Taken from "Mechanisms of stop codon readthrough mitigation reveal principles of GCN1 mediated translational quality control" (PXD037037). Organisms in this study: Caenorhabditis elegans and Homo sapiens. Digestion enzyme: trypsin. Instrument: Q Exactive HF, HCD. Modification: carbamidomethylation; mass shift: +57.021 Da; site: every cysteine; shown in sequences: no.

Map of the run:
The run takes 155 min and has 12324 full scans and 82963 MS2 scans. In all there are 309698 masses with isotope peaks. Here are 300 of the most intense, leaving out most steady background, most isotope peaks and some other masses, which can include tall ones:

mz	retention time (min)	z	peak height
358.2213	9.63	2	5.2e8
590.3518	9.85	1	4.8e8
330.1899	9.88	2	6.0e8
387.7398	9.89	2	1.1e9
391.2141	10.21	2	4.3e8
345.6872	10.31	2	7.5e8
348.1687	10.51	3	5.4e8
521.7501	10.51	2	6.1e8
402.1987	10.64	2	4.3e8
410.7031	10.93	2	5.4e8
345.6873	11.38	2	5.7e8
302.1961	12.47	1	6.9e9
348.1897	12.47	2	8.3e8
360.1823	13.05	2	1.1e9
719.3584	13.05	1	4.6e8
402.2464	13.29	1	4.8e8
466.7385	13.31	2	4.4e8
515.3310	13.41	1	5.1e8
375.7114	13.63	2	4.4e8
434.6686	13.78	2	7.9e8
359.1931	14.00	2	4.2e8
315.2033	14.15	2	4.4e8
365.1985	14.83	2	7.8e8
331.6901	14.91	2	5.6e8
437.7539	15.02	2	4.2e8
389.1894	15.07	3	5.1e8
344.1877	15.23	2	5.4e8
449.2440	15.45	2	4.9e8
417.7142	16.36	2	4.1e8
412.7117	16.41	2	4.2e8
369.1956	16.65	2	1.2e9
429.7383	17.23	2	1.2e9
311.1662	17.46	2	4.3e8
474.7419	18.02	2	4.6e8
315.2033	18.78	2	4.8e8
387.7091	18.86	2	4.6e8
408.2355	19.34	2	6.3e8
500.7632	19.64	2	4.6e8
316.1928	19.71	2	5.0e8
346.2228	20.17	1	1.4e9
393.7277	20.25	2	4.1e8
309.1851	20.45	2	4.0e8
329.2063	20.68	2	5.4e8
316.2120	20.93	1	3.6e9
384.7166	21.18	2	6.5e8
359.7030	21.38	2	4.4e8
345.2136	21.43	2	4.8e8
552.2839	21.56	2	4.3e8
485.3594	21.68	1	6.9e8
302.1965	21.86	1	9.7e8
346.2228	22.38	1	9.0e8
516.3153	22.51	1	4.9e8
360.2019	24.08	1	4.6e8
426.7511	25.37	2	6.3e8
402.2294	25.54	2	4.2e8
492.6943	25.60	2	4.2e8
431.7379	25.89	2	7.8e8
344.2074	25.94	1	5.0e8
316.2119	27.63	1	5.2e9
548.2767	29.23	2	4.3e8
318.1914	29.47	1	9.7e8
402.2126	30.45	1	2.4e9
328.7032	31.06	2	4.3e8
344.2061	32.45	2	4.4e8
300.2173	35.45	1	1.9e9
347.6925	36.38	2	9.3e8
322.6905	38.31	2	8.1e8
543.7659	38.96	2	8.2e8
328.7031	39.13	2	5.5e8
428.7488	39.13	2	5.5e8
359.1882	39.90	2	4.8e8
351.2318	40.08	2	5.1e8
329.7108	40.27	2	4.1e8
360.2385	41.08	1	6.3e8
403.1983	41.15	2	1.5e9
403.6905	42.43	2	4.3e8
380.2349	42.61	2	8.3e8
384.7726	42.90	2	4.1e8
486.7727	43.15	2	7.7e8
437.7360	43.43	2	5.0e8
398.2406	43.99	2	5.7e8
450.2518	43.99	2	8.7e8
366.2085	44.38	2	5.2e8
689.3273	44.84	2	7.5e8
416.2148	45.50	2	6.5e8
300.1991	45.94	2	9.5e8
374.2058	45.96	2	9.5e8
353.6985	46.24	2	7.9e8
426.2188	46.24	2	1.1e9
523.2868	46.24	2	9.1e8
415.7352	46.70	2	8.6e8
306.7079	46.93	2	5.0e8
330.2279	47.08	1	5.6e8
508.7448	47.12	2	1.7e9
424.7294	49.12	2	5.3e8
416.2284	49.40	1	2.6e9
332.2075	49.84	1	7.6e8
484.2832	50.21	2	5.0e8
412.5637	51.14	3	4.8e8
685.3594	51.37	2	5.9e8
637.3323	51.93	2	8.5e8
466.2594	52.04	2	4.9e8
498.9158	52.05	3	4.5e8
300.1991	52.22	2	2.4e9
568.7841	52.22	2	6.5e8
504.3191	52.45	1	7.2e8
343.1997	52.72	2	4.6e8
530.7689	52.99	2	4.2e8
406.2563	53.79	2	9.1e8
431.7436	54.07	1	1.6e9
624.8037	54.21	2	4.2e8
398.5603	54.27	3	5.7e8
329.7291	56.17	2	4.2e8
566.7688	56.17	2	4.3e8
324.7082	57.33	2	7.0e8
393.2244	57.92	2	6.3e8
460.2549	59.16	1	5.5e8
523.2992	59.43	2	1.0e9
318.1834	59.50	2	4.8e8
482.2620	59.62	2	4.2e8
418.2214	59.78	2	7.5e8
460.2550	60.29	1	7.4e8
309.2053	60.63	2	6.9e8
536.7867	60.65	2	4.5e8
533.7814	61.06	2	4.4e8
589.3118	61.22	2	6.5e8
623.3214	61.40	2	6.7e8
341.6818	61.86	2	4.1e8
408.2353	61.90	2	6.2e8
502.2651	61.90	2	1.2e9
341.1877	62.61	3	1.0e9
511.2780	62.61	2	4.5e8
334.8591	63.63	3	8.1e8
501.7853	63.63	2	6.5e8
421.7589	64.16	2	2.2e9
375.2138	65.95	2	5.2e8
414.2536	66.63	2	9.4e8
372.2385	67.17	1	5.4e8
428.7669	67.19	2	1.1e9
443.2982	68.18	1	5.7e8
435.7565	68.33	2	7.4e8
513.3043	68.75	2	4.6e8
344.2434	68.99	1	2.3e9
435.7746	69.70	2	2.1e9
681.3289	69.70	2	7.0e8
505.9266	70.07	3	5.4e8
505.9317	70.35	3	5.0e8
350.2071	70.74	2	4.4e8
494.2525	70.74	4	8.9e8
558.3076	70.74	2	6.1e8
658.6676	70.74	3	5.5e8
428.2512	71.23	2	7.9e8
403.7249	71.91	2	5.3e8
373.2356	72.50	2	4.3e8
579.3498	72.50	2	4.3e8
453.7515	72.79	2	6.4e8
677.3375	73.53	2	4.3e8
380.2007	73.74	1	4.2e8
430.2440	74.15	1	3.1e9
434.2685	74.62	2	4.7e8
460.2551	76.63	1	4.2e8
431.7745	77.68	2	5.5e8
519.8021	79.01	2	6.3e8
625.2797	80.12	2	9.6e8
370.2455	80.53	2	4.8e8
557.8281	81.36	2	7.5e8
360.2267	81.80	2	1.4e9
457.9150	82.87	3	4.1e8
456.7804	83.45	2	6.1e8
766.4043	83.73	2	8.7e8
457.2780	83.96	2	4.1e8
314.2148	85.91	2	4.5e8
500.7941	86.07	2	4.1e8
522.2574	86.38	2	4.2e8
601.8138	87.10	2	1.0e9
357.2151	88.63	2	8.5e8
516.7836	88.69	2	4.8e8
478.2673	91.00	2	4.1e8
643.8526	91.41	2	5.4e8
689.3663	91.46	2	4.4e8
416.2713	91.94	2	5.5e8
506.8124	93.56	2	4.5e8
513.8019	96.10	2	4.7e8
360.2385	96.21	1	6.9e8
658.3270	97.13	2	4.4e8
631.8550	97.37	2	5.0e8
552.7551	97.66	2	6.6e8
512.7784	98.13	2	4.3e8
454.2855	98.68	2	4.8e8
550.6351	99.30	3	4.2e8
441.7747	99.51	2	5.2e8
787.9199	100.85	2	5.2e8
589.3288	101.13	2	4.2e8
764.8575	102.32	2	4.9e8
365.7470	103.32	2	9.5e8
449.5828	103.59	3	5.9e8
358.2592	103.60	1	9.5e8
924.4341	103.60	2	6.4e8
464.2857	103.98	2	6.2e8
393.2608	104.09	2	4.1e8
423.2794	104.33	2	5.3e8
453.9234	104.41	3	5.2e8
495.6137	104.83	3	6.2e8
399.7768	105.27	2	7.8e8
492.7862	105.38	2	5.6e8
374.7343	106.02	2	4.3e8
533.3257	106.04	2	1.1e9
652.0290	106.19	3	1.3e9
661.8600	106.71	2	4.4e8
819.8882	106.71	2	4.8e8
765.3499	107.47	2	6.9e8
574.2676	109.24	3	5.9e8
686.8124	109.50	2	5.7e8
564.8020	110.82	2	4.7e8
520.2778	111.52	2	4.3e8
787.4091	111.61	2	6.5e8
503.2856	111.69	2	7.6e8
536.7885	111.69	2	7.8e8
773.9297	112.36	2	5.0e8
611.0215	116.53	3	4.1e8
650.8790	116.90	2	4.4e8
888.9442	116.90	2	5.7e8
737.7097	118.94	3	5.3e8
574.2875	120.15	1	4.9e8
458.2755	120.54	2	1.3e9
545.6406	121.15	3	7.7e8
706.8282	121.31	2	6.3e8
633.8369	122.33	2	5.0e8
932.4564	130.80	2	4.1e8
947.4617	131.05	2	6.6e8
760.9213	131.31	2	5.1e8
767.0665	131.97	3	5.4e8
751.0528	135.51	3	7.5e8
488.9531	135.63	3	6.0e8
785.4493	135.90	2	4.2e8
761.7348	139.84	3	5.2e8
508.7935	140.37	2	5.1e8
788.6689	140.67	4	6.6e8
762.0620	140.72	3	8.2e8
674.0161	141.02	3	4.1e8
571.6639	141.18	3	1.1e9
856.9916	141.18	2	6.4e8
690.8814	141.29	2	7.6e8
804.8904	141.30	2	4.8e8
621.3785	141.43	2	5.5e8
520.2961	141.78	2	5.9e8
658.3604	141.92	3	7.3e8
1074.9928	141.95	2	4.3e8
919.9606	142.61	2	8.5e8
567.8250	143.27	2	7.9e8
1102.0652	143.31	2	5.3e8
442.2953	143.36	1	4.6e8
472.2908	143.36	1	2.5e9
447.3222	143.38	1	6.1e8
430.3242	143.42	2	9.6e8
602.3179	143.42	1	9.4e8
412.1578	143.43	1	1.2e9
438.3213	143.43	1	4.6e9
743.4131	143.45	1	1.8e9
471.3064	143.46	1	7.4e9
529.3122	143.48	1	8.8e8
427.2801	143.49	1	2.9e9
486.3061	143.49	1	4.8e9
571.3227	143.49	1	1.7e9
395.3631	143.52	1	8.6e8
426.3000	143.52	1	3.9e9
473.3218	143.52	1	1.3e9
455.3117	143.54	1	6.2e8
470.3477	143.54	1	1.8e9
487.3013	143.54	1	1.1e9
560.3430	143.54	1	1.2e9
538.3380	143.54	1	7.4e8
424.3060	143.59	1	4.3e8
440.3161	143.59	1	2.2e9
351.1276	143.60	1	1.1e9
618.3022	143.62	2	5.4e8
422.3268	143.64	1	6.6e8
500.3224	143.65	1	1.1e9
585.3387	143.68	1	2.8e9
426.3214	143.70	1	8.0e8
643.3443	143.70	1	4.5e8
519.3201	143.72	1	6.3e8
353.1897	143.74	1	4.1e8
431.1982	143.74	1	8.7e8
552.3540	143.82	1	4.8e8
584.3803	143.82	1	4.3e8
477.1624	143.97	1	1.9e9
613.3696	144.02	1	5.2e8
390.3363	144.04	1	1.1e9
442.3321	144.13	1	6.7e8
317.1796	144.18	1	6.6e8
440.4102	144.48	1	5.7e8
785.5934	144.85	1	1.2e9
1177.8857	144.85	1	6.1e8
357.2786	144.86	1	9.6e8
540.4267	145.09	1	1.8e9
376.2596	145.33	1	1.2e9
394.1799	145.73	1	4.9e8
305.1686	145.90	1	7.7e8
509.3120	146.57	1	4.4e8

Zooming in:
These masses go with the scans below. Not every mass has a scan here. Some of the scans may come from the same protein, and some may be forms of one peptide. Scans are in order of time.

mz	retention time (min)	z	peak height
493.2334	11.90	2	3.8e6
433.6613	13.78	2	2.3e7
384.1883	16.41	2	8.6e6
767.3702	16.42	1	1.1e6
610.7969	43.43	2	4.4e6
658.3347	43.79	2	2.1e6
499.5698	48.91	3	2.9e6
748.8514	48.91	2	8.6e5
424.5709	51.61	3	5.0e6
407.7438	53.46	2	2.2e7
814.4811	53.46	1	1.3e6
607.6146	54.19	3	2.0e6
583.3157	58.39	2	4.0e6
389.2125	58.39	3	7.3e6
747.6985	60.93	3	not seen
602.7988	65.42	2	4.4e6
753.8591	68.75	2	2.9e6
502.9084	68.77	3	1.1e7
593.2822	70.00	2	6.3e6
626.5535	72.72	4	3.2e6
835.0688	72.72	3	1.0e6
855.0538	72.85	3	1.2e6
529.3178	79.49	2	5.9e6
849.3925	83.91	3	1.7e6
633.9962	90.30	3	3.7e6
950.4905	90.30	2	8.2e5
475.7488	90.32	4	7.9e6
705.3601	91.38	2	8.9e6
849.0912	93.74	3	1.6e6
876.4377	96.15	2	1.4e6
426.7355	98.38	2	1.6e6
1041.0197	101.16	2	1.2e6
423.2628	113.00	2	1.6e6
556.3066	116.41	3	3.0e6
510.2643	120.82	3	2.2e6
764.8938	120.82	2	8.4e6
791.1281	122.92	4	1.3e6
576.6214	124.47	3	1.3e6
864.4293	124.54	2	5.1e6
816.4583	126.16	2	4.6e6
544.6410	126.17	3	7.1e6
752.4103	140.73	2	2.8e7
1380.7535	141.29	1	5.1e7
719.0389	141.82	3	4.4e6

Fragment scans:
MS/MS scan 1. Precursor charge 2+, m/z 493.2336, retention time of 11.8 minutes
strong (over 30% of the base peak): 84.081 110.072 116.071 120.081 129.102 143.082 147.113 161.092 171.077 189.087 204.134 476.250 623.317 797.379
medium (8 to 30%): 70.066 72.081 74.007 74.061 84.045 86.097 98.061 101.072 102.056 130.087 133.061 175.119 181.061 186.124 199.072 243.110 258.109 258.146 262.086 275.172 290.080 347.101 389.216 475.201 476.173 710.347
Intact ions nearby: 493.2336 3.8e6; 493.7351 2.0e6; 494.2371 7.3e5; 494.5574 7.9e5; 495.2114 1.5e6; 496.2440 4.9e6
Proposed peptide: STSSFSNQK (confidence 0.99)
Source protein: DUF4440 domain-containing protein (CELE_Y105C5B.5, Q9U315)
Fragment matches: 161.092 (a2), 189.087 (b2), 129.102 (y1-18), 171.077 (b2-18), 147.113 (y1), 476.250 (y4), 797.379 (y7), 120.081 (F immonium), 84.081 (K-17 immonium), 623.317 (y5), 258.146 (y2-17), 130.087 (y1-17), 710.347 (y6), 258.109 (b3-18), 84.045 (Q-17 immonium), 389.216 (y3), 74.061 (T immonium), 101.072 (Q immonium), 243.110 (int. NQ), 275.172 (y2)

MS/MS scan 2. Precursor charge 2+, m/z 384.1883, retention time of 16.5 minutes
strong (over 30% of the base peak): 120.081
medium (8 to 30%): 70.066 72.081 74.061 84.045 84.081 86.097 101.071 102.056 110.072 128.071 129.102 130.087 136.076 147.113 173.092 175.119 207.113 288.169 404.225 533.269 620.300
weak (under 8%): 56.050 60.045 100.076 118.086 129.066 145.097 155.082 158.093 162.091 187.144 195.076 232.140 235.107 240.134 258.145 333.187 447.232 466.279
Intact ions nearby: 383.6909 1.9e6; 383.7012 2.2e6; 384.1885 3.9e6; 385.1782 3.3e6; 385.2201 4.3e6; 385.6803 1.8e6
Proposed peptide: FSEATGR (confidence 0.99)
Source protein: DUF4440 domain-containing protein (CELE_Y105C5B.5, Q9U315)
Fragment matches: 120.081 (F immonium), 74.061 (T immonium), 84.045 (E-18 immonium), 620.300 (y6), 207.113 (a2), 175.119 (y1), 533.269 (y5), 102.056 (E immonium), 404.225 (y4), 158.093 (y1-17), 333.187 (y3), 235.107 (b2), 232.140 (y2), 60.045 (S immonium)

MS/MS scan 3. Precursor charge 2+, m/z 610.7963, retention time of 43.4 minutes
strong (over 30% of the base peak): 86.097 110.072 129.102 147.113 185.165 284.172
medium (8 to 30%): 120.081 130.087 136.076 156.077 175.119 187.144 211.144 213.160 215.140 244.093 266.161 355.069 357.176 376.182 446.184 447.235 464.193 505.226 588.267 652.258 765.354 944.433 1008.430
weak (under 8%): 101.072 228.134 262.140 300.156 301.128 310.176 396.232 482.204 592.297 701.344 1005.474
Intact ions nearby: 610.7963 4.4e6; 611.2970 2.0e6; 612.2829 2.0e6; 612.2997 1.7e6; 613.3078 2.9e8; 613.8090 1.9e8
Proposed peptide: VINELM(ox)ENDK (confidence 0.99)
Source protein: Spectrin beta chain (unc-70, S6FN00)
Fragment matches: 185.165 (a2), 86.097 (L/I immonium), 147.113 (y1), 129.102 (y1-18), 213.160 (b2), 944.433 (y8-64), 1008.430 (y8), 244.093 (int. NE), 130.087 (y1-17), 376.182 (y3), 652.258 (y5), 505.226 (y4), 357.176 (int. INE), 310.176 (b3-17), 228.134 (int. IN), 701.344 (y6-64), 262.140 (y2)

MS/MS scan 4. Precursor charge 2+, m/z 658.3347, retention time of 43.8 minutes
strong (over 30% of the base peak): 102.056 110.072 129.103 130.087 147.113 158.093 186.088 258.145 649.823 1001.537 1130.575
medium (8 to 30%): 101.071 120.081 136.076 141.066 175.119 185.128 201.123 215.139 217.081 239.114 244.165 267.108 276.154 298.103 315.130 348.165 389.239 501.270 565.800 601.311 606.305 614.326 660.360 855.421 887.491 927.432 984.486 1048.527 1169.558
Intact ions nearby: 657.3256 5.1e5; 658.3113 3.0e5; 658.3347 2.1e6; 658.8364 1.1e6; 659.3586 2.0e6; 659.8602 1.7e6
Proposed peptide: NAENNLRDLEK (confidence 0.99)
Source protein: Spectrin beta chain (unc-70, S6FN00)
Fragment matches: 147.113 (y1), 158.093 (a2), 129.103 (y1-18), 186.088 (b2), 130.087 (y1-17), 258.145 (y2-18), 102.056 (E immonium), 1130.575 (y9), 649.823 (precursor-17^2), 1001.537 (y8), 315.130 (b3), 1169.558 (b10), 601.311 (y10^2), 927.432 (b8), 276.154 (y2), 565.800 (y9^2), 389.239 (y3), 501.270 (y8^2), 660.360 (y5), 887.491 (y7), 298.103 (b3-17)

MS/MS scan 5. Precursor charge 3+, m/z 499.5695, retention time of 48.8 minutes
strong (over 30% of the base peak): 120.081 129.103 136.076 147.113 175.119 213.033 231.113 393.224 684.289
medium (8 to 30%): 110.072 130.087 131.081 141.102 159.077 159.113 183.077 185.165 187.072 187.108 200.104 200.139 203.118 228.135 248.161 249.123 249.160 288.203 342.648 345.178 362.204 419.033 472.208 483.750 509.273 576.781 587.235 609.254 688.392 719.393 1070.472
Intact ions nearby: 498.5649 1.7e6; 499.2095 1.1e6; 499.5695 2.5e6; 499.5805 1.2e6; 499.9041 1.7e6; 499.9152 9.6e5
Proposed peptide: AQNLGESLPDCHR (confidence 0.99)
Source protein: Spectrin beta chain (unc-70, S6FN00)
Fragment matches: 684.289 (y5), 175.119 (y1), 200.104 (b2), 342.648 (y5^2), 110.072 (H immonium), 472.208 (y3), 183.077 (b2-17), 587.235 (y4), 1070.472 (y9)

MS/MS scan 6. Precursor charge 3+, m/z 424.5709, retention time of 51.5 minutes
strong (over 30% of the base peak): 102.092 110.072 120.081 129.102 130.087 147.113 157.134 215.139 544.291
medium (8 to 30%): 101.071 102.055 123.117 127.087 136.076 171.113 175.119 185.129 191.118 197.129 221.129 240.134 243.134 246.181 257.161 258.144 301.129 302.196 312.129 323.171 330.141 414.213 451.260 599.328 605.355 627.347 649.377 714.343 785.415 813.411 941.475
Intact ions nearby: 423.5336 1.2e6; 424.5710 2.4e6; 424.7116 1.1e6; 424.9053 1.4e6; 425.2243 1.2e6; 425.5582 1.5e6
Proposed peptide: ALADERELVQK (confidence 0.80)
Source protein: Spectrin beta chain (unc-70, S6FN00), if the peptide is right
Fragment matches: 157.134 (a2), 129.102 (y1-18), 147.113 (y1), 130.087 (y1-17), 544.291 (y9^2), 451.260 (y7^2), 258.144 (y2-17), 185.129 (b2), 101.071 (Q immonium), 257.161 (y2-18), 102.055 (E immonium)

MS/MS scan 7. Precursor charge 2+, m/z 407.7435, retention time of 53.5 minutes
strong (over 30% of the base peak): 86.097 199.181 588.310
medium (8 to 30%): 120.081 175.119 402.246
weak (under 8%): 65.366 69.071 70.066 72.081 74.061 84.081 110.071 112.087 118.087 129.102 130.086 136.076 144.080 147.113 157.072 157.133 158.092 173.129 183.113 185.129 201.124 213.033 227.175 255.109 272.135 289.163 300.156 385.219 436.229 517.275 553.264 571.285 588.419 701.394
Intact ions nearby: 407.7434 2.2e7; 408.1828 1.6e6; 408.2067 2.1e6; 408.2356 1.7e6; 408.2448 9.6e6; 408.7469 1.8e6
Proposed peptide: LIADINR (confidence 0.95)
Source protein: Spectrin beta chain (unc-70, S6FN00)
Fragment matches: 86.097 (L/I immonium), 199.181 (a2), 588.310 (y5), 402.246 (y3), 175.119 (y1), 227.175 (b2), 272.135 (y2-17), 517.275 (y4), 701.394 (y6), 157.133 (int. IA-28), 385.219 (y3-17), 289.163 (y2), 185.129 (int. IA), 112.087 (R-17 immonium), 158.092 (y1-17), 571.285 (y5-17), 300.156 (int. IAD)

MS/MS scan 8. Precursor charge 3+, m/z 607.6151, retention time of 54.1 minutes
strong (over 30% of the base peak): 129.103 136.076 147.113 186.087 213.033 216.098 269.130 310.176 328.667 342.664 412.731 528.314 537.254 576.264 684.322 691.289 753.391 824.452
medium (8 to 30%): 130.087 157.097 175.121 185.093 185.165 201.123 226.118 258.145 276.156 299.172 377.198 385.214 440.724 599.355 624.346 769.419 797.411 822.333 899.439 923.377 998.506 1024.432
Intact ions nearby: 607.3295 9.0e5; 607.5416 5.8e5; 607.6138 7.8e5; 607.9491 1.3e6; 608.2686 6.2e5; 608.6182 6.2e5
Proposed peptide: RHQDFITTMDANDEK (confidence 0.99)
Source protein: Spectrin beta chain (unc-70, S6FN00)
Fragment matches: 269.130 (b4^2), 684.322 (b5), 537.254 (b4), 342.664 (b5^2), 147.113 (y1), 129.103 (y1-18), 691.289 (y6), 186.087 (int. AN), 576.264 (y5), 130.087 (y1-17), 822.333 (y7), 1024.432 (y9), 258.145 (y2-18), 797.411 (b6), 276.156 (y2), 440.724 (b7-18^2), 923.377 (y8)

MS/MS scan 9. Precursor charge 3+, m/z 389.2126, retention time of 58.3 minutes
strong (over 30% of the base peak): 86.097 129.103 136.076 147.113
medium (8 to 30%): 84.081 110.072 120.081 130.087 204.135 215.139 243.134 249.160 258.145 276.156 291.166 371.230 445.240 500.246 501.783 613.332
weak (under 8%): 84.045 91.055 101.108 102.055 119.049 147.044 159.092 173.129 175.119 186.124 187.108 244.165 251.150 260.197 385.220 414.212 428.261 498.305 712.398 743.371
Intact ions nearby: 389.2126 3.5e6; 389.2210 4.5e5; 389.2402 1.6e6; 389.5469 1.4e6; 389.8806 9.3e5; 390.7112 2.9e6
Proposed peptide: YLDRLDVSGK (confidence 0.90)
Source protein: Spectrin beta chain (unc-70, S6FN00)
Fragment matches: 136.076 (Y immonium), 147.113 (y1), 86.097 (L/I immonium), 129.103 (y1-18), 130.087 (y1-17), 84.081 (K-17 immonium), 501.783 (y9^2), 204.135 (y2), 445.240 (y8^2), 291.166 (y3), 249.160 (a2), 500.246 (int. DRLD), 186.124 (y2-18), 187.108 (y2-17), 385.220 (int. LDR), 498.305 (int. LDRL), 101.108 (K immonium)

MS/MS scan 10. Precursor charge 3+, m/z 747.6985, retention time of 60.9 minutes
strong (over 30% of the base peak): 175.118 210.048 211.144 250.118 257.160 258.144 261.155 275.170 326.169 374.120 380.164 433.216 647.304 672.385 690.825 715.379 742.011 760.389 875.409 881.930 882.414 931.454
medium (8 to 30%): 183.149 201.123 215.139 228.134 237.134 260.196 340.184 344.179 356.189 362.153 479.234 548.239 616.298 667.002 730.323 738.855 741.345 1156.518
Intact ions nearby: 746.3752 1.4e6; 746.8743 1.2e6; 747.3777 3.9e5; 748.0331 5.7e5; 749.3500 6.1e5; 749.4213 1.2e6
Proposed peptide: NQHVHLENLGSHDIVDGNSR (confidence 0.99)
Source protein: Spectrin beta chain (unc-70, S6FN00)
Fragment matches: 433.216 (y4), 881.930 (y16^2), 258.144 (int. LGS), 380.164 (b3), 875.409 (y8), 175.118 (y1), 647.304 (y6), 760.389 (y7), 931.454 (y17^2), 742.011 (precursor-17^3), 1156.518 (y11), 237.134 (int. HV), 548.239 (y5), 362.153 (b3-18), 356.189 (b6-18^2), 741.345 (b13^2), 616.298 (b5), 479.234 (b4), 228.134 (int. NL)

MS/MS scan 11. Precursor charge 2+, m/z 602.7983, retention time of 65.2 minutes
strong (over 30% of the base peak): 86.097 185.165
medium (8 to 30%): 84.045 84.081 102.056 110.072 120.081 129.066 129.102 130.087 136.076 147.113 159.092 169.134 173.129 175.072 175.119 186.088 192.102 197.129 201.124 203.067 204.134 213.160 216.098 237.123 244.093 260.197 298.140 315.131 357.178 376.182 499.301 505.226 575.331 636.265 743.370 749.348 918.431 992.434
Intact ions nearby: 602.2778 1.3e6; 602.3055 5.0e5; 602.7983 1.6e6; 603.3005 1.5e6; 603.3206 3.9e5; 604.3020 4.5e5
Compared with scan 3, the neutral mass is about 16.00 Da lighter. The peaks in common include scan 3's b2, y1, y3 and y4. Moved by the same mass: scan 3's y5 to 636.265, y8 to 992.434.
Proposed peptide: VINELMENDK (confidence 0.99)
Source protein: Spectrin beta chain (unc-70, S6FN00)
Fragment matches: 86.097 (L/I immonium), 185.165 (a2), 147.113 (y1), 129.102 (y1-18), 84.081 (K-17 immonium), 992.434 (y8), 636.265 (y5), 357.178 (int. INE), 213.160 (b2), 130.087 (y1-17), 376.182 (y3), 749.348 (y6), 102.056 (E immonium), 505.226 (y4), 84.045 (E-18 immonium)

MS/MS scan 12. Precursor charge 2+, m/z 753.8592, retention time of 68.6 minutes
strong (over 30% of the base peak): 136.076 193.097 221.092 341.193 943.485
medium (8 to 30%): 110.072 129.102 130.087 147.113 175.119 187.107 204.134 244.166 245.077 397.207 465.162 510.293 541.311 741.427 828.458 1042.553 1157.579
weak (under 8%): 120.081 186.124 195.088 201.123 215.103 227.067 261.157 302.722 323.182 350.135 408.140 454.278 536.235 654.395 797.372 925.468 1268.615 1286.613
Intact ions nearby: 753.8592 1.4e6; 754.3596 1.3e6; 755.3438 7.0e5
Proposed peptide: GYEDVDSSISLHGK (confidence 0.99)
Source protein: Putative NipSnap protein K02D10.1 (K02D10.1, P34492)
Fragment matches: 193.097 (a2), 221.092 (b2), 341.193 (y3), 943.485 (y9), 136.076 (Y immonium), 110.072 (H immonium), 204.134 (y2), 828.458 (y8), 541.311 (y5), 245.077 (int. ED), 129.102 (y1-18), 465.162 (b4), 1157.579 (y11), 147.113 (y1), 1042.553 (y10), 187.107 (y2-17), 130.087 (y1-17), 741.427 (y7), 350.135 (b3), 654.395 (y6), 454.278 (y4), 408.140 (int. YED), 186.124 (y2-18), 227.067 (int. ED-18), 1286.613 (y12), 195.088 (int. HG), 215.103 (int. DV), 925.468 (y9-18), 323.182 (y3-18), 201.123 (int. SI), 1268.615 (y12-18)

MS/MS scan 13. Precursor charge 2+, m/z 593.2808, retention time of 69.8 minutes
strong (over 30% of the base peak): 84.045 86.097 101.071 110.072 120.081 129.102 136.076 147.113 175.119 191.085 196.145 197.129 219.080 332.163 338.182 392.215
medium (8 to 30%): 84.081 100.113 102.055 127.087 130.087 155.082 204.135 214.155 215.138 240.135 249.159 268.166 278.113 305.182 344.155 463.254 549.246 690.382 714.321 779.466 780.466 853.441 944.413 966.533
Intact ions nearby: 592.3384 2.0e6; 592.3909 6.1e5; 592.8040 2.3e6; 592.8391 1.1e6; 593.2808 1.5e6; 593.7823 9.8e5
Proposed peptide: QLTEFNDYR (confidence 0.98)
Source protein: Spectrin beta chain (unc-70, S6FN00)
Fragment matches: 86.097 (L/I immonium), 338.182 (y2), 136.076 (Y immonium), 175.119 (y1), 101.071 (a1), 120.081 (F immonium), 84.045 (E-18 immonium), 214.155 (a2), 944.413 (y7), 714.321 (y5), 549.246 (y4-18), 102.055 (E immonium)
Probably mixed in: M(ox)ALYNIASTGK (2+, m/z 592.80): 147.113 (y1), 204.135 (y2), 219.080 (b2), 305.182 (y3), 332.163 (b3), 392.215 (y4), 463.254 (y5), 690.382 (y7), 853.441 (y8)

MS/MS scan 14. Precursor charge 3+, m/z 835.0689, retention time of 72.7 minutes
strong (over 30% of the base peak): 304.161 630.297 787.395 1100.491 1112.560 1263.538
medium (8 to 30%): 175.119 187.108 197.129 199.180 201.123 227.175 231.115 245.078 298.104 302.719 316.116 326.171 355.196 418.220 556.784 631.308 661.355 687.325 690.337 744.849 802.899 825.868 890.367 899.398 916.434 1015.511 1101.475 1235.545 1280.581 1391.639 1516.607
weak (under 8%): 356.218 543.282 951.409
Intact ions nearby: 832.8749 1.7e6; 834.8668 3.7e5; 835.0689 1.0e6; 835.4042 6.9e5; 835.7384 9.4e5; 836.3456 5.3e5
Proposed peptide: FRNPDGPDGSGYKPVEPGTIDER (confidence 0.99)
Source protein: Spectrin beta chain (unc-70, S6FN00)
Fragment matches: 1112.560 (y10), 787.395 (y7), 304.161 (y2), 1263.538 (b12), 1100.491 (b11), 630.297 (b5), 175.119 (y1), 899.398 (b8), 1391.639 (b13), 1235.545 (a12), 916.434 (y8), 197.129 (int. PV), 418.220 (b3), 1015.511 (y9), 744.849 (b14^2), 326.171 (int. PVE), 687.325 (b6), 245.078 (int. DE), 802.899 (y15^2), 690.337 (y6), 556.784 (y10^2)

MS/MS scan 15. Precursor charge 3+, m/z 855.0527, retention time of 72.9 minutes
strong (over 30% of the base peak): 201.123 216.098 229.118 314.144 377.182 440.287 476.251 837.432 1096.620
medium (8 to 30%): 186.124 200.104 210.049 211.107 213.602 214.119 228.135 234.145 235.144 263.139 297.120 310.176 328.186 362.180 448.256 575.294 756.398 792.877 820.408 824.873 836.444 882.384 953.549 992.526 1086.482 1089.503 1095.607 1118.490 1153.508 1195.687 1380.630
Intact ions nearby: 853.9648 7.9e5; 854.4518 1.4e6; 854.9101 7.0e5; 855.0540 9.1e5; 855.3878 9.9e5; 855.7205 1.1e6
Proposed peptide: EVVAGSQEN(deam)GQDYEHVQM(ox)LQER (confidence 0.60)
Source protein: Spectrin beta chain (unc-70, S6FN00), if the peptide is right
Fragment matches: 216.098 (int. AGS), 201.123 (a2), 229.118 (b2), 820.408 (y6), 228.135 (int. VAG), 824.873 (y13^2), 882.384 (y14^2), 328.186 (b3), 310.176 (b3-18), 1086.482 (y19-64^2), 792.877 (y13-64^2), 992.526 (y8-64), 211.107 (b2-18), 756.398 (y6-64), 1118.490 (y19^2)

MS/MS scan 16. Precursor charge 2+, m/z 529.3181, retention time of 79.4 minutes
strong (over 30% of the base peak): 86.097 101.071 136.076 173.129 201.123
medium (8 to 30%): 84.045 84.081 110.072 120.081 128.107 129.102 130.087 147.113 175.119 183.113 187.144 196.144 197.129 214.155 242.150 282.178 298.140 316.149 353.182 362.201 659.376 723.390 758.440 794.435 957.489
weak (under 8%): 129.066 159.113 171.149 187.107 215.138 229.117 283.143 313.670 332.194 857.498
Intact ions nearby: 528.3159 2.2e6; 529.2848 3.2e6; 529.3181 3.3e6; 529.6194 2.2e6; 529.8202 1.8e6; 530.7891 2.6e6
Proposed peptide: ISVVAAQLEK (confidence 0.90)
Source protein: Uncharacterized protein F54C8.7 (F54C8.7, P34445)
Fragment matches: 86.097 (L/I immonium), 173.129 (a2), 201.123 (b2), 101.071 (Q immonium), 147.113 (y1), 129.102 (y1-18), 183.113 (b2-18), 659.376 (y6), 84.045 (E-18 immonium), 214.155 (int. QL-28), 758.440 (y7), 242.150 (int. QL), 84.081 (K-17 immonium), 130.087 (y1-17), 282.178 (b3-18), 187.107 (int. SV), 159.113 (int. SV-28)

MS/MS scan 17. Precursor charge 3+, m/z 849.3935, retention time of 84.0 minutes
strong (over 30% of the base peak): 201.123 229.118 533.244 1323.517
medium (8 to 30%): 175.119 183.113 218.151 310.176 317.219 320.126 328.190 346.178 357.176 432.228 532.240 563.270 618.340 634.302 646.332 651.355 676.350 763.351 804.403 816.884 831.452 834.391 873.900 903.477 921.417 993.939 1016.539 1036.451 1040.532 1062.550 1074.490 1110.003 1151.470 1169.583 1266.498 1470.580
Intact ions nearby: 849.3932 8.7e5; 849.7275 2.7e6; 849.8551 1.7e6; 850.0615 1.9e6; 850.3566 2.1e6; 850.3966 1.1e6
Proposed peptide: EVVAGSQENGQDYEHVQMLQER (confidence 0.99)
Source protein: Spectrin beta chain (unc-70, S6FN00)
Fragment matches: 201.123 (a2), 229.118 (b2), 804.403 (y6), 1040.532 (y8), 310.176 (b3-18), 175.119 (y1), 903.477 (y7), 1074.490 (y18^2), 816.884 (y13^2), 873.900 (y14^2), 676.350 (y5), 1110.003 (y19^2), 993.939 (y16-17^2), 432.228 (y3), 328.190 (b3), 1169.583 (y9)
Probably mixed in: DLFGDDDSAEATDEAK (2+, m/z 849.85): 218.151 (y2), 563.270 (y5), 763.351 (y7), 834.391 (y8), 921.417 (y9), 1036.451 (y10), 1266.498 (y12)

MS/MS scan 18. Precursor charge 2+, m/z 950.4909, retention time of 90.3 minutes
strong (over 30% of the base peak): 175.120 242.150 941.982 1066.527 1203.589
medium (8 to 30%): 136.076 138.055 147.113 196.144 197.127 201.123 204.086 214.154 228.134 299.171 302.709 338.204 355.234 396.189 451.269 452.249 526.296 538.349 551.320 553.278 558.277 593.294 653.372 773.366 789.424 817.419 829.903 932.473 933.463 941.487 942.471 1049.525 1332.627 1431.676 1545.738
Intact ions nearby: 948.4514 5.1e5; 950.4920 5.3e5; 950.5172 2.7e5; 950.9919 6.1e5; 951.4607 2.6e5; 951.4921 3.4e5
Proposed peptide: QLLNVEHPNSDDILHR (confidence 0.99)
Source protein: Spectrin beta chain (unc-70, S6FN00)
Fragment matches: 1066.527 (y9), 175.120 (y1), 1203.589 (y10), 941.982 (precursor-17^2), 242.150 (b2), 538.349 (y4), 1332.627 (y11), 653.372 (y5), 551.320 (b5-17), 228.134 (int. LN), 214.154 (a2), 941.487 (precursor-18^2), 452.249 (b4-17), 817.419 (b7-17), 355.234 (b3), 593.294 (y10-18^2), 1545.738 (y13), 1431.676 (y12), 773.366 (y13^2), 829.903 (y14^2), 338.204 (b3-17), 451.269 (b4-18), 558.277 (b10-17^2)

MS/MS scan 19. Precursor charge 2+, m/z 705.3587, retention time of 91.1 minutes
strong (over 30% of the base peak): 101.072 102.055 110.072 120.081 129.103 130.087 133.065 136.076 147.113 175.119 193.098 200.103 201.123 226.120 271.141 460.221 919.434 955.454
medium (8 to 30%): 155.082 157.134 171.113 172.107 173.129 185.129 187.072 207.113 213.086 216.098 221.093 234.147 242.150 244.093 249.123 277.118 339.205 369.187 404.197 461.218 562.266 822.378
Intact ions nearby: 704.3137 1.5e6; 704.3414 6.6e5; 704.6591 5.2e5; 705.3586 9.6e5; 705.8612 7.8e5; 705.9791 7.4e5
Proposed peptide: QAALAPQFDAYSK (confidence 0.45)
Source protein: DUF4440 domain-containing protein (CELE_Y105C5B.5, Q9U315), if the peptide is right
Fragment matches: 120.081 (F immonium), 136.076 (Y immonium), 147.113 (y1), 129.103 (y1-18), 955.454 (y8), 130.087 (y1-17), 200.103 (b2), 101.072 (a1), 271.141 (b3), 234.147 (y2), 172.107 (a2)

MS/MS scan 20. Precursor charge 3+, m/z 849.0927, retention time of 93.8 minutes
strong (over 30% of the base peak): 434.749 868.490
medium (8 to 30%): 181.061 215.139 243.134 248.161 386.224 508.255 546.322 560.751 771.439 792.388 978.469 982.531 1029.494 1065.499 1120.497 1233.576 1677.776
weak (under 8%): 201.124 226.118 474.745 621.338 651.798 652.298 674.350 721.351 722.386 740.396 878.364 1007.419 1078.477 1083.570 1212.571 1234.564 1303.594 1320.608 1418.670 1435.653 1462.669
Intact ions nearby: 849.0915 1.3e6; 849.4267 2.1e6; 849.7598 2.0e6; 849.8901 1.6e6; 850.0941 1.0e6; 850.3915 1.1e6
Proposed peptide: IEYDVDRNDISAATNPPQGQLTK (confidence 0.90)
Source protein: Uncharacterized protein F54C8.7 (F54C8.7, P34445)
Fragment matches: 868.490 (y8), 434.749 (y8^2), 771.439 (y7), 243.134 (b2), 215.139 (a2), 1120.497 (b9), 982.531 (y9), 386.224 (y7^2), 560.751 (b9^2), 1233.576 (b10), 1677.776 (b15), 508.255 (int. PPQGQ), 248.161 (y2), 546.322 (y5), 1083.570 (y10), 652.298 (b11-17^2), 226.118 (int. PQ), 1462.669 (b13), 651.798 (b11-18^2), 1320.608 (b11), 621.338 (int. PPQGQL), 201.124 (int. IS), 1303.594 (b11-17)
Probably mixed in: LDSGNFSWASEQTTR (2+, m/z 849.89): 721.351 (y6), 792.388 (y7), 978.469 (y8), 1065.499 (y9), 1212.571 (y10)

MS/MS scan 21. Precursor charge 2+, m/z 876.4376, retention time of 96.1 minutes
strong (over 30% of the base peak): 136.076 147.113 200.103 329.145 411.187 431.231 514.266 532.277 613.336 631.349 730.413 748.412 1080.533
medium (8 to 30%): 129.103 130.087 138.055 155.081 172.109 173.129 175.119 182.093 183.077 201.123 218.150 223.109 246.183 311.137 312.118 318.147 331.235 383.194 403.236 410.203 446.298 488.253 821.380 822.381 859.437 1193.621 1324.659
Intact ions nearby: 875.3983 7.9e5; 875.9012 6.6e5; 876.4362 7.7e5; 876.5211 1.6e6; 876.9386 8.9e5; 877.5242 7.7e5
Proposed peptide: QAEVMLSQQENYLAK (confidence 0.99)
Source protein: Spectrin beta chain (unc-70, S6FN00)
Fragment matches: 329.145 (b3), 431.231 (int. VMLS), 1080.533 (y9), 411.187 (b4-17), 200.103 (b2), 147.113 (y1), 136.076 (Y immonium), 201.123 (y2-17), 129.103 (y1-18), 218.150 (y2), 1324.659 (y11), 312.118 (b3-17), 1193.621 (y10), 311.137 (b3-18), 488.253 (y8-18^2), 410.203 (b4-18), 331.235 (y3), 172.109 (a2), 183.077 (b2-17), 182.093 (b2-18), 130.087 (y1-17)

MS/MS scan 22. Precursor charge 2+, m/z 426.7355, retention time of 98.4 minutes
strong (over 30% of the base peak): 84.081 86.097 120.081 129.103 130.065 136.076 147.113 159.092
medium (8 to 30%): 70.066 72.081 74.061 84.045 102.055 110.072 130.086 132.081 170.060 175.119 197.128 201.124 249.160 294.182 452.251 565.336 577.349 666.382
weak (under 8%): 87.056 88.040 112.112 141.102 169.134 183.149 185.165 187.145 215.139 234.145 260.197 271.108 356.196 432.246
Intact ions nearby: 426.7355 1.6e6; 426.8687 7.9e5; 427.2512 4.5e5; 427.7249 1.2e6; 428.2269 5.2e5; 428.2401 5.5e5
Proposed peptide: WTIGTFK (confidence 0.99)
Source protein: Uncharacterized protein F54C8.7 (F54C8.7, P34445)
Fragment matches: 86.097 (L/I immonium), 120.081 (F immonium), 159.092 (W immonium), 84.081 (K-17 immonium), 129.103 (y1-18), 147.113 (y1), 130.086 (y1-17), 74.061 (T immonium), 294.182 (y2), 452.251 (y4), 666.382 (y6), 565.336 (y5), 197.128 (int. TI-18), 187.145 (int. TI-28), 215.139 (int. TI)

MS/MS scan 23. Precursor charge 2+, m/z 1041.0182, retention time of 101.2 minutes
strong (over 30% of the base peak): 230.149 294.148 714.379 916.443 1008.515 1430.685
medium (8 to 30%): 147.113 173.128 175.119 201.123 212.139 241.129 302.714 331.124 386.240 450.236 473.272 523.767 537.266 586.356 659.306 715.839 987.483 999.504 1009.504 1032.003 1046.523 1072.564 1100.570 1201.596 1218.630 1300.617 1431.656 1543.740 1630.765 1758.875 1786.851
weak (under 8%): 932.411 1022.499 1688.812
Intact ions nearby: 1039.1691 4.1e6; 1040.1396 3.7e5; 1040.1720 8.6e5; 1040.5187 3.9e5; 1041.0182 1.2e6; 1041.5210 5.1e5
Proposed peptide: TRVLEDSDALTNDLSGVM(ox)K selected as M+1 (confidence 0.99)
Source protein: Spectrin beta chain (unc-70, S6FN00)
Fragment matches: 1008.515 (precursor-64^2), 294.148 (y2), 714.379 (b6), 916.443 (b8), 1430.685 (b13), 230.149 (y2-64), 987.483 (b9), 1100.570 (b10), 147.113 (y1), 473.272 (y5-64), 201.123 (int. LS), 1758.875 (a17), 537.266 (y5), 1786.851 (b17), 386.240 (y4-64), 1543.740 (b14), 241.129 (b2-17), 173.128 (int. LS-28), 586.356 (y6-64), 450.236 (y4), 715.839 (b13^2), 331.124 (int. TND), 1201.596 (b11), 1072.564 (a10), 1630.765 (b15), 1032.003 (precursor-17^2)

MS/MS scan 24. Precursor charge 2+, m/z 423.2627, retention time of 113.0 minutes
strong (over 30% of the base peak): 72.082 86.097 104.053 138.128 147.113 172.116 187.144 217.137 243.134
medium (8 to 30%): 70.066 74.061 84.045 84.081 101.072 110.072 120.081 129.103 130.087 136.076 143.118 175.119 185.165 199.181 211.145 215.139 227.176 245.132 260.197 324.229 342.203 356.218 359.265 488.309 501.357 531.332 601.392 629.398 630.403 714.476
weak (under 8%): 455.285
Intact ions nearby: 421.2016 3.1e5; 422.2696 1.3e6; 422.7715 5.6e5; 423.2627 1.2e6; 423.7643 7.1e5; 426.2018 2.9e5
Proposed peptide: MLLEVLK (confidence 0.95)
Source protein: WD_REPEATS_REGION domain-containing protein (CELE_Y45F10D.7, O62477)
Fragment matches: 86.097 (L/I immonium), 217.137 (a2), 104.053 (M immonium), 147.113 (y1), 243.134 (int. LE), 72.082 (V immonium), 260.197 (y2), 601.392 (y5), 342.203 (int. LEV), 129.103 (y1-18), 130.087 (y1-17), 84.081 (K-17 immonium), 215.139 (int. LE-28), 356.218 (int. LLE), 359.265 (y3), 714.476 (y6), 245.132 (b2), 227.176 (int. LL), 84.045 (E-18 immonium), 488.309 (y4), 199.181 (int. LL-28), 455.285 (int. LLEV)

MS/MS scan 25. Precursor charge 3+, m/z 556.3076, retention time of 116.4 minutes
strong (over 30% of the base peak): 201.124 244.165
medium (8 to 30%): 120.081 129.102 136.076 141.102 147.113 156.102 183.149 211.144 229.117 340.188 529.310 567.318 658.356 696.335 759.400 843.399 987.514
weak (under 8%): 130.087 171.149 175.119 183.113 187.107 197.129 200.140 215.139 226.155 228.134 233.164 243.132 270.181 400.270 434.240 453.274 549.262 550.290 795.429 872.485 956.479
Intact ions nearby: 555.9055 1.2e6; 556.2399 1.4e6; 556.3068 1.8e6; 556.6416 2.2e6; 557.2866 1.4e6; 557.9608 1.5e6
Proposed peptide: PLELNIDLTEERPK (confidence 0.99)
Source protein: BTB domain-containing protein (ivns-1, Q21854)
Fragment matches: 244.165 (y2), 759.400 (y6), 183.149 (a2), 129.102 (y1-18), 340.188 (b3), 147.113 (y1), 529.310 (y4), 658.356 (y5), 211.144 (b2), 987.514 (y8), 567.318 (b5), 226.155 (y2-18), 453.274 (b4), 872.485 (y7), 795.429 (b7), 130.087 (y1-17), 550.290 (b5-17), 400.270 (y3)
Probably mixed in: GVLFFDGTTR (2+, m/z 556.79): 175.119 (y1), 270.181 (b3), 434.240 (y4), 549.262 (y5), 696.335 (y6), 843.399 (y7)

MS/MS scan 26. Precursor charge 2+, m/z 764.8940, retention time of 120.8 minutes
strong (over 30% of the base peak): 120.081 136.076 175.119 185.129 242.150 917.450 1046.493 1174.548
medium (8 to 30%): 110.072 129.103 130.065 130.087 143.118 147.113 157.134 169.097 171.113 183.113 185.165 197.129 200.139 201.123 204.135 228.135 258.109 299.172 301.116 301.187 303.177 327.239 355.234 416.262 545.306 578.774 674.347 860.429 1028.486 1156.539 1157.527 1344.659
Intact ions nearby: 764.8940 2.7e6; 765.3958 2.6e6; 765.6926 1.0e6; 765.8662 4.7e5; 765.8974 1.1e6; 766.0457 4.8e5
Proposed peptide: LAGLQEGWEELQR (confidence 0.99)
Source protein: Spectrin beta chain (unc-70, S6FN00)
Fragment matches: 242.150 (b3), 917.450 (y7), 1046.493 (y8), 1174.548 (y9), 175.119 (y1), 185.129 (b2), 157.134 (a2), 327.239 (a4), 674.347 (y5), 143.118 (int. GL-28), 1157.527 (y9-17), 1344.659 (y11), 545.306 (y4), 860.429 (y6), 171.113 (int. GL), 416.262 (y3), 299.172 (int. GLQ), 578.774 (y9-18^2), 303.177 (y2), 1028.486 (y8-18), 258.109 (int. QE), 1156.539 (y9-18), 355.234 (b4)

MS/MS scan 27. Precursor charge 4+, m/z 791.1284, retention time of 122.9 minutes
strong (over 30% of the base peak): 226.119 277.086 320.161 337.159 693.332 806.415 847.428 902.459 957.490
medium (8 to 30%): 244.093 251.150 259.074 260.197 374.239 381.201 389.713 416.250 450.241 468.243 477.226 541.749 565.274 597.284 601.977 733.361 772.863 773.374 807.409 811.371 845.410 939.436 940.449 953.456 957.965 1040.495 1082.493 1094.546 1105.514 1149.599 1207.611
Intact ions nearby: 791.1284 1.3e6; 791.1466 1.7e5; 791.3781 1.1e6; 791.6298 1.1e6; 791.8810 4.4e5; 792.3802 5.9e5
Proposed peptide: AQHIDQLM(ox)EM(ox)EPQLEELHPDELENIK (confidence 0.99)
Source protein: Spectrin beta chain (unc-70, S6FN00)
Fragment matches: 957.490 (y8), 902.459 (y15^2), 693.332 (b6), 806.415 (b7), 337.159 (b3), 226.119 (int. PQ), 277.086 (int. M(ox)E), 1094.546 (y9), 601.977 (y15^3), 565.274 (b5), 953.456 (b8), 450.241 (b4), 259.074 (int. M(ox)E-18), 957.965 (y16-18^2), 1040.495 (y17^2), 1082.493 (b9), 597.284 (int. PQLEE), 244.093 (int. DQ), 845.410 (y14-17^2), 477.226 (b8^2), 374.239 (y3), 733.361 (y12^2), 468.243 (int. EPQL), 940.449 (y8-17), 251.150 (int. HI), 260.197 (y2), 541.749 (b9^2)

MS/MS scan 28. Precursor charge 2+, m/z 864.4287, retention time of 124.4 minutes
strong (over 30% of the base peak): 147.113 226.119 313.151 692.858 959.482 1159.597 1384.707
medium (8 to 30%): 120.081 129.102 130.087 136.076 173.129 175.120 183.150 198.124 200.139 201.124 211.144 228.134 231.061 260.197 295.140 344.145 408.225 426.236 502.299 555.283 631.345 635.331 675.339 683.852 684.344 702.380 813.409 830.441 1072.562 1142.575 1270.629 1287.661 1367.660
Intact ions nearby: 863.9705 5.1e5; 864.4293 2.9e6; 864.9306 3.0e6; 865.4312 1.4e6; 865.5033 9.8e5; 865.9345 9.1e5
Proposed peptide: DDIPQSLEQAENQLK (confidence 0.99)
Source protein: Spectrin beta chain (unc-70, S6FN00)
Fragment matches: 226.119 (int. PQ), 692.858 (y12^2), 1159.597 (y10), 1384.707 (y12), 959.482 (y8), 313.151 (int. PQS), 147.113 (y1), 684.344 (y12-17^2), 702.380 (y6), 1072.562 (y9), 198.124 (int. PQ-28), 231.061 (b2), 129.102 (y1-18), 502.299 (y4), 830.441 (y7), 260.197 (y2), 631.345 (y5), 130.087 (y1-17), 813.409 (y7-17), 295.140 (int. PQS-18), 635.331 (y11-18^2), 183.150 (int. IP-28), 683.852 (y12-18^2), 1270.629 (y11-17), 1287.661 (y11), 201.124 (int. SL), 1142.575 (y10-17), 173.129 (int. SL-28), 211.144 (int. IP), 426.236 (int. IPQS), 344.145 (b3)

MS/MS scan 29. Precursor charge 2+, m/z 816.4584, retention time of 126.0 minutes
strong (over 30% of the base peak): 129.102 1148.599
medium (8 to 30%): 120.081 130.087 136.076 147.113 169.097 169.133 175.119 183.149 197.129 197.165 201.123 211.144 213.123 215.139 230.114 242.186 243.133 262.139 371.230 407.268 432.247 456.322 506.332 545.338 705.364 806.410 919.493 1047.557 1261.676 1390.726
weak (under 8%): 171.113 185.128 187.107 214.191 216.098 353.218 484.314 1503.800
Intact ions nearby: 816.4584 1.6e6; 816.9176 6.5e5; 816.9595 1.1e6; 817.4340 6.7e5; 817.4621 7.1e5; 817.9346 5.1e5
Proposed peptide: KIEITQLTCLGLDK (confidence 0.99)
Source protein: Uterine Lumin Expressed/locailized (ule-3, Q18947)
Fragment matches: 129.102 (y1-18), 1148.599 (y10), 1390.726 (y12), 147.113 (y1), 806.410 (y7), 432.247 (y4), 262.139 (y2), 705.364 (y6), 919.493 (y8), 130.087 (y1-17), 215.139 (int. IT), 371.230 (b3), 1261.676 (y11), 243.133 (int. IE), 197.129 (int. IT-18), 456.322 (a4), 230.114 (int. TQ), 545.338 (y5), 242.186 (b2), 1047.557 (y9), 484.314 (b4), 1503.800 (y13), 353.218 (b3-18), 214.191 (a2), 171.113 (int. LG)

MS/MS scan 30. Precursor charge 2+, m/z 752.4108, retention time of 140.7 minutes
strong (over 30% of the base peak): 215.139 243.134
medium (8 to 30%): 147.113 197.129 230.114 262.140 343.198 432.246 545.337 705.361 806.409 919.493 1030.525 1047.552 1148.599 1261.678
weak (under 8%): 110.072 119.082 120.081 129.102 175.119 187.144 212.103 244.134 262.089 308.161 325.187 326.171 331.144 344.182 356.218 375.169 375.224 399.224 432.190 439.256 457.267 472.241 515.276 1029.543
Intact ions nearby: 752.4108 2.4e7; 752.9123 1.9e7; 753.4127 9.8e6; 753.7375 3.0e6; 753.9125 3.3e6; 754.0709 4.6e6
Against scan 29, the neutral mass is about 128.10 Da lighter. Shared peaks include scan 29's y2, y4, y6, y7, y8, y9, y10 and y11. Shifted by that mass: that scan's b3 to 243.134 (b2 here), b4 to 356.218 (b3 here).
Proposed peptide: IEITQLTCLGLDK (confidence 0.99)
Source protein: Uterine Lumin Expressed/locailized (ule-3, Q18947)
Fragment matches: 243.134 (b2), 215.139 (a2), 806.409 (y7), 919.493 (y8), 1148.599 (y10), 432.246 (y4), 230.114 (int. TQ), 705.361 (y6), 1261.678 (y11), 262.140 (y2), 343.198 (int. ITQ), 1047.552 (y9), 1030.525 (y9-17), 147.113 (y1), 129.102 (y1-18), 356.218 (b3), 325.187 (int. ITQ-18), 375.224 (y3), 457.267 (b4), 331.144 (int. CLG), 375.169 (int. LTC), 439.256 (b4-18), 344.182 (y6-18^2), 212.103 (int. TQ-18), 399.224 (int. LGLD), 432.190 (int. TCLG), 515.276 (y9-18^2), 1029.543 (y9-18), 472.241 (int. EITQ)

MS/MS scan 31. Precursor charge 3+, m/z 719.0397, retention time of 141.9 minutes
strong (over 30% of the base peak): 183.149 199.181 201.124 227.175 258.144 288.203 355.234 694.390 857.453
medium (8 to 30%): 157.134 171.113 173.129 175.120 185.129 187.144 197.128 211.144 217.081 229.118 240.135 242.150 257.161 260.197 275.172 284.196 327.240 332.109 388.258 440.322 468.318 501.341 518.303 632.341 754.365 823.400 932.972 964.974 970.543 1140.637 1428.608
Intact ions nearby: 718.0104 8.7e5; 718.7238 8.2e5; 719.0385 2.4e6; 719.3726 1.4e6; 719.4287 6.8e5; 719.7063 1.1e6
Proposed peptide: LLSEDLGAHLM(ox)DVEDLLQK (confidence 0.60)
Source protein: Spectrin beta chain (unc-70, S6FN00), if the peptide is right
Fragment matches: 199.181 (a2), 355.234 (int. LLQ), 227.175 (b2), 258.144 (y2-17), 242.150 (int. LGA), 332.109 (int. SED), 275.172 (y2), 257.161 (y2-18), 964.974 (y17^2), 932.972 (y17-64^2), 501.341 (y4), 388.258 (y3)

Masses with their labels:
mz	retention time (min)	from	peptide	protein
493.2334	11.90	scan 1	STSSFSNQK	DUF4440 domain-containing protein (Q9U315)
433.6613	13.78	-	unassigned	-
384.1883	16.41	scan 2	FSEATGR	DUF4440 domain-containing protein (Q9U315)
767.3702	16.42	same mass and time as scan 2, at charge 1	FSEATGR	DUF4440 domain-containing protein (Q9U315)
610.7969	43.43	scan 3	VINELM(ox)ENDK	unc-70
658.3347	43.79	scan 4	NAENNLRDLEK	unc-70
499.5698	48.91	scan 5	AQNLGESLPDCHR	unc-70
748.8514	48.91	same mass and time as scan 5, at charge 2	AQNLGESLPDCHR	unc-70
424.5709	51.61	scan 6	ALADERELVQK (uncertain)	unc-70, if the peptide is right
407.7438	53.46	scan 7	LIADINR	unc-70
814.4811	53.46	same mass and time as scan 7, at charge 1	LIADINR	unc-70
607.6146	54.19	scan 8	RHQDFITTMDANDEK	unc-70
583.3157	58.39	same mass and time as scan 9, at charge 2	YLDRLDVSGK	unc-70
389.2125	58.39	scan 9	YLDRLDVSGK	unc-70
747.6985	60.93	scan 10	NQHVHLENLGSHDIVDGNSR	unc-70
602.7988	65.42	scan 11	VINELMENDK	unc-70
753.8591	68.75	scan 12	GYEDVDSSISLHGK	K02D10.1
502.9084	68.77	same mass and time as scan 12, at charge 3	GYEDVDSSISLHGK	K02D10.1
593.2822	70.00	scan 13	QLTEFNDYR	unc-70
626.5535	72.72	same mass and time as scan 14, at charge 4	FRNPDGPDGSGYKPVEPGTIDER	unc-70
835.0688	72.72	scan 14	FRNPDGPDGSGYKPVEPGTIDER	unc-70
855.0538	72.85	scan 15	EVVAGSQEN(deam)GQDYEHVQM(ox)LQER (uncertain)	unc-70, if the peptide is right
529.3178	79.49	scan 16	ISVVAAQLEK	F54C8.7
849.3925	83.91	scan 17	EVVAGSQENGQDYEHVQMLQER	unc-70
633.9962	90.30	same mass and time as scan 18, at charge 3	QLLNVEHPNSDDILHR	unc-70
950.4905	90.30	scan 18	QLLNVEHPNSDDILHR	unc-70
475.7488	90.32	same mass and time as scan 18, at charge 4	QLLNVEHPNSDDILHR	unc-70
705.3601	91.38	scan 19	QAALAPQFDAYSK (only a guess)	DUF4440 domain-containing protein (Q9U315), if the peptide is right
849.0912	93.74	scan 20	IEYDVDRNDISAATNPPQGQLTK	F54C8.7
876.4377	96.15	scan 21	QAEVMLSQQENYLAK	unc-70
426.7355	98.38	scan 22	WTIGTFK	F54C8.7
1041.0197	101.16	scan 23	TRVLEDSDALTNDLSGVM(ox)K selected as M+1	unc-70
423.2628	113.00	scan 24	MLLEVLK	WD_REPEATS_REGION domain-containing protein (O62477)
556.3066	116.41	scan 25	PLELNIDLTEERPK	ivns-1
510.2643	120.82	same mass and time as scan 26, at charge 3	LAGLQEGWEELQR	unc-70
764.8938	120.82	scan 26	LAGLQEGWEELQR	unc-70
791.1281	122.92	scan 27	AQHIDQLM(ox)EM(ox)EPQLEELHPDELENIK	unc-70
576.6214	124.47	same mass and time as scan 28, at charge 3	DDIPQSLEQAENQLK	unc-70
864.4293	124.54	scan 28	DDIPQSLEQAENQLK	unc-70
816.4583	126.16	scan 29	KIEITQLTCLGLDK	ule-3
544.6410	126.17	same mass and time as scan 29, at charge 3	KIEITQLTCLGLDK	ule-3
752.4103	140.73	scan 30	IEITQLTCLGLDK	ule-3
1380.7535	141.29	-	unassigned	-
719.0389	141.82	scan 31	LLSEDLGAHLM(ox)DVEDLLQK (uncertain)	unc-70, if the peptide is right

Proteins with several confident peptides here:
- Scans 1 and 2: 2 peptides of DUF4440 domain-containing protein (CELE_Y105C5B.5, Q9U315). These scans cover residues 62-77 of its 127 residues. Scan 19 may belong here too.
- Scans 3, 4, 5, 7, 8, 9, 10, 11, 13, 14, 17, 18, 21, 23, 26, 27 and 28: 16 peptides of Spectrin beta chain (unc-70, S6FN00). These scans cover residues 111-130, 279-288, 326-334, 374-380, 580-602, 672-692, 904-919, 965-983, 1134-1146, 1170-1214, 1423-1448, 1501-1513 and 1708-1729 of its 2285 residues. Scans 6, 15 and 31 may belong here too.
- Scans 16, 20 and 22: 3 peptides of Uncharacterized protein F54C8.7 (F54C8.7, P34445). These scans cover residues 69-75, 203-225 and 261-270 of its 307 residues.
- Scans 29 and 30: 2 peptides of Uterine Lumin Expressed/locailized (ule-3, Q18947). These scans cover residues 161-174 of its 317 residues.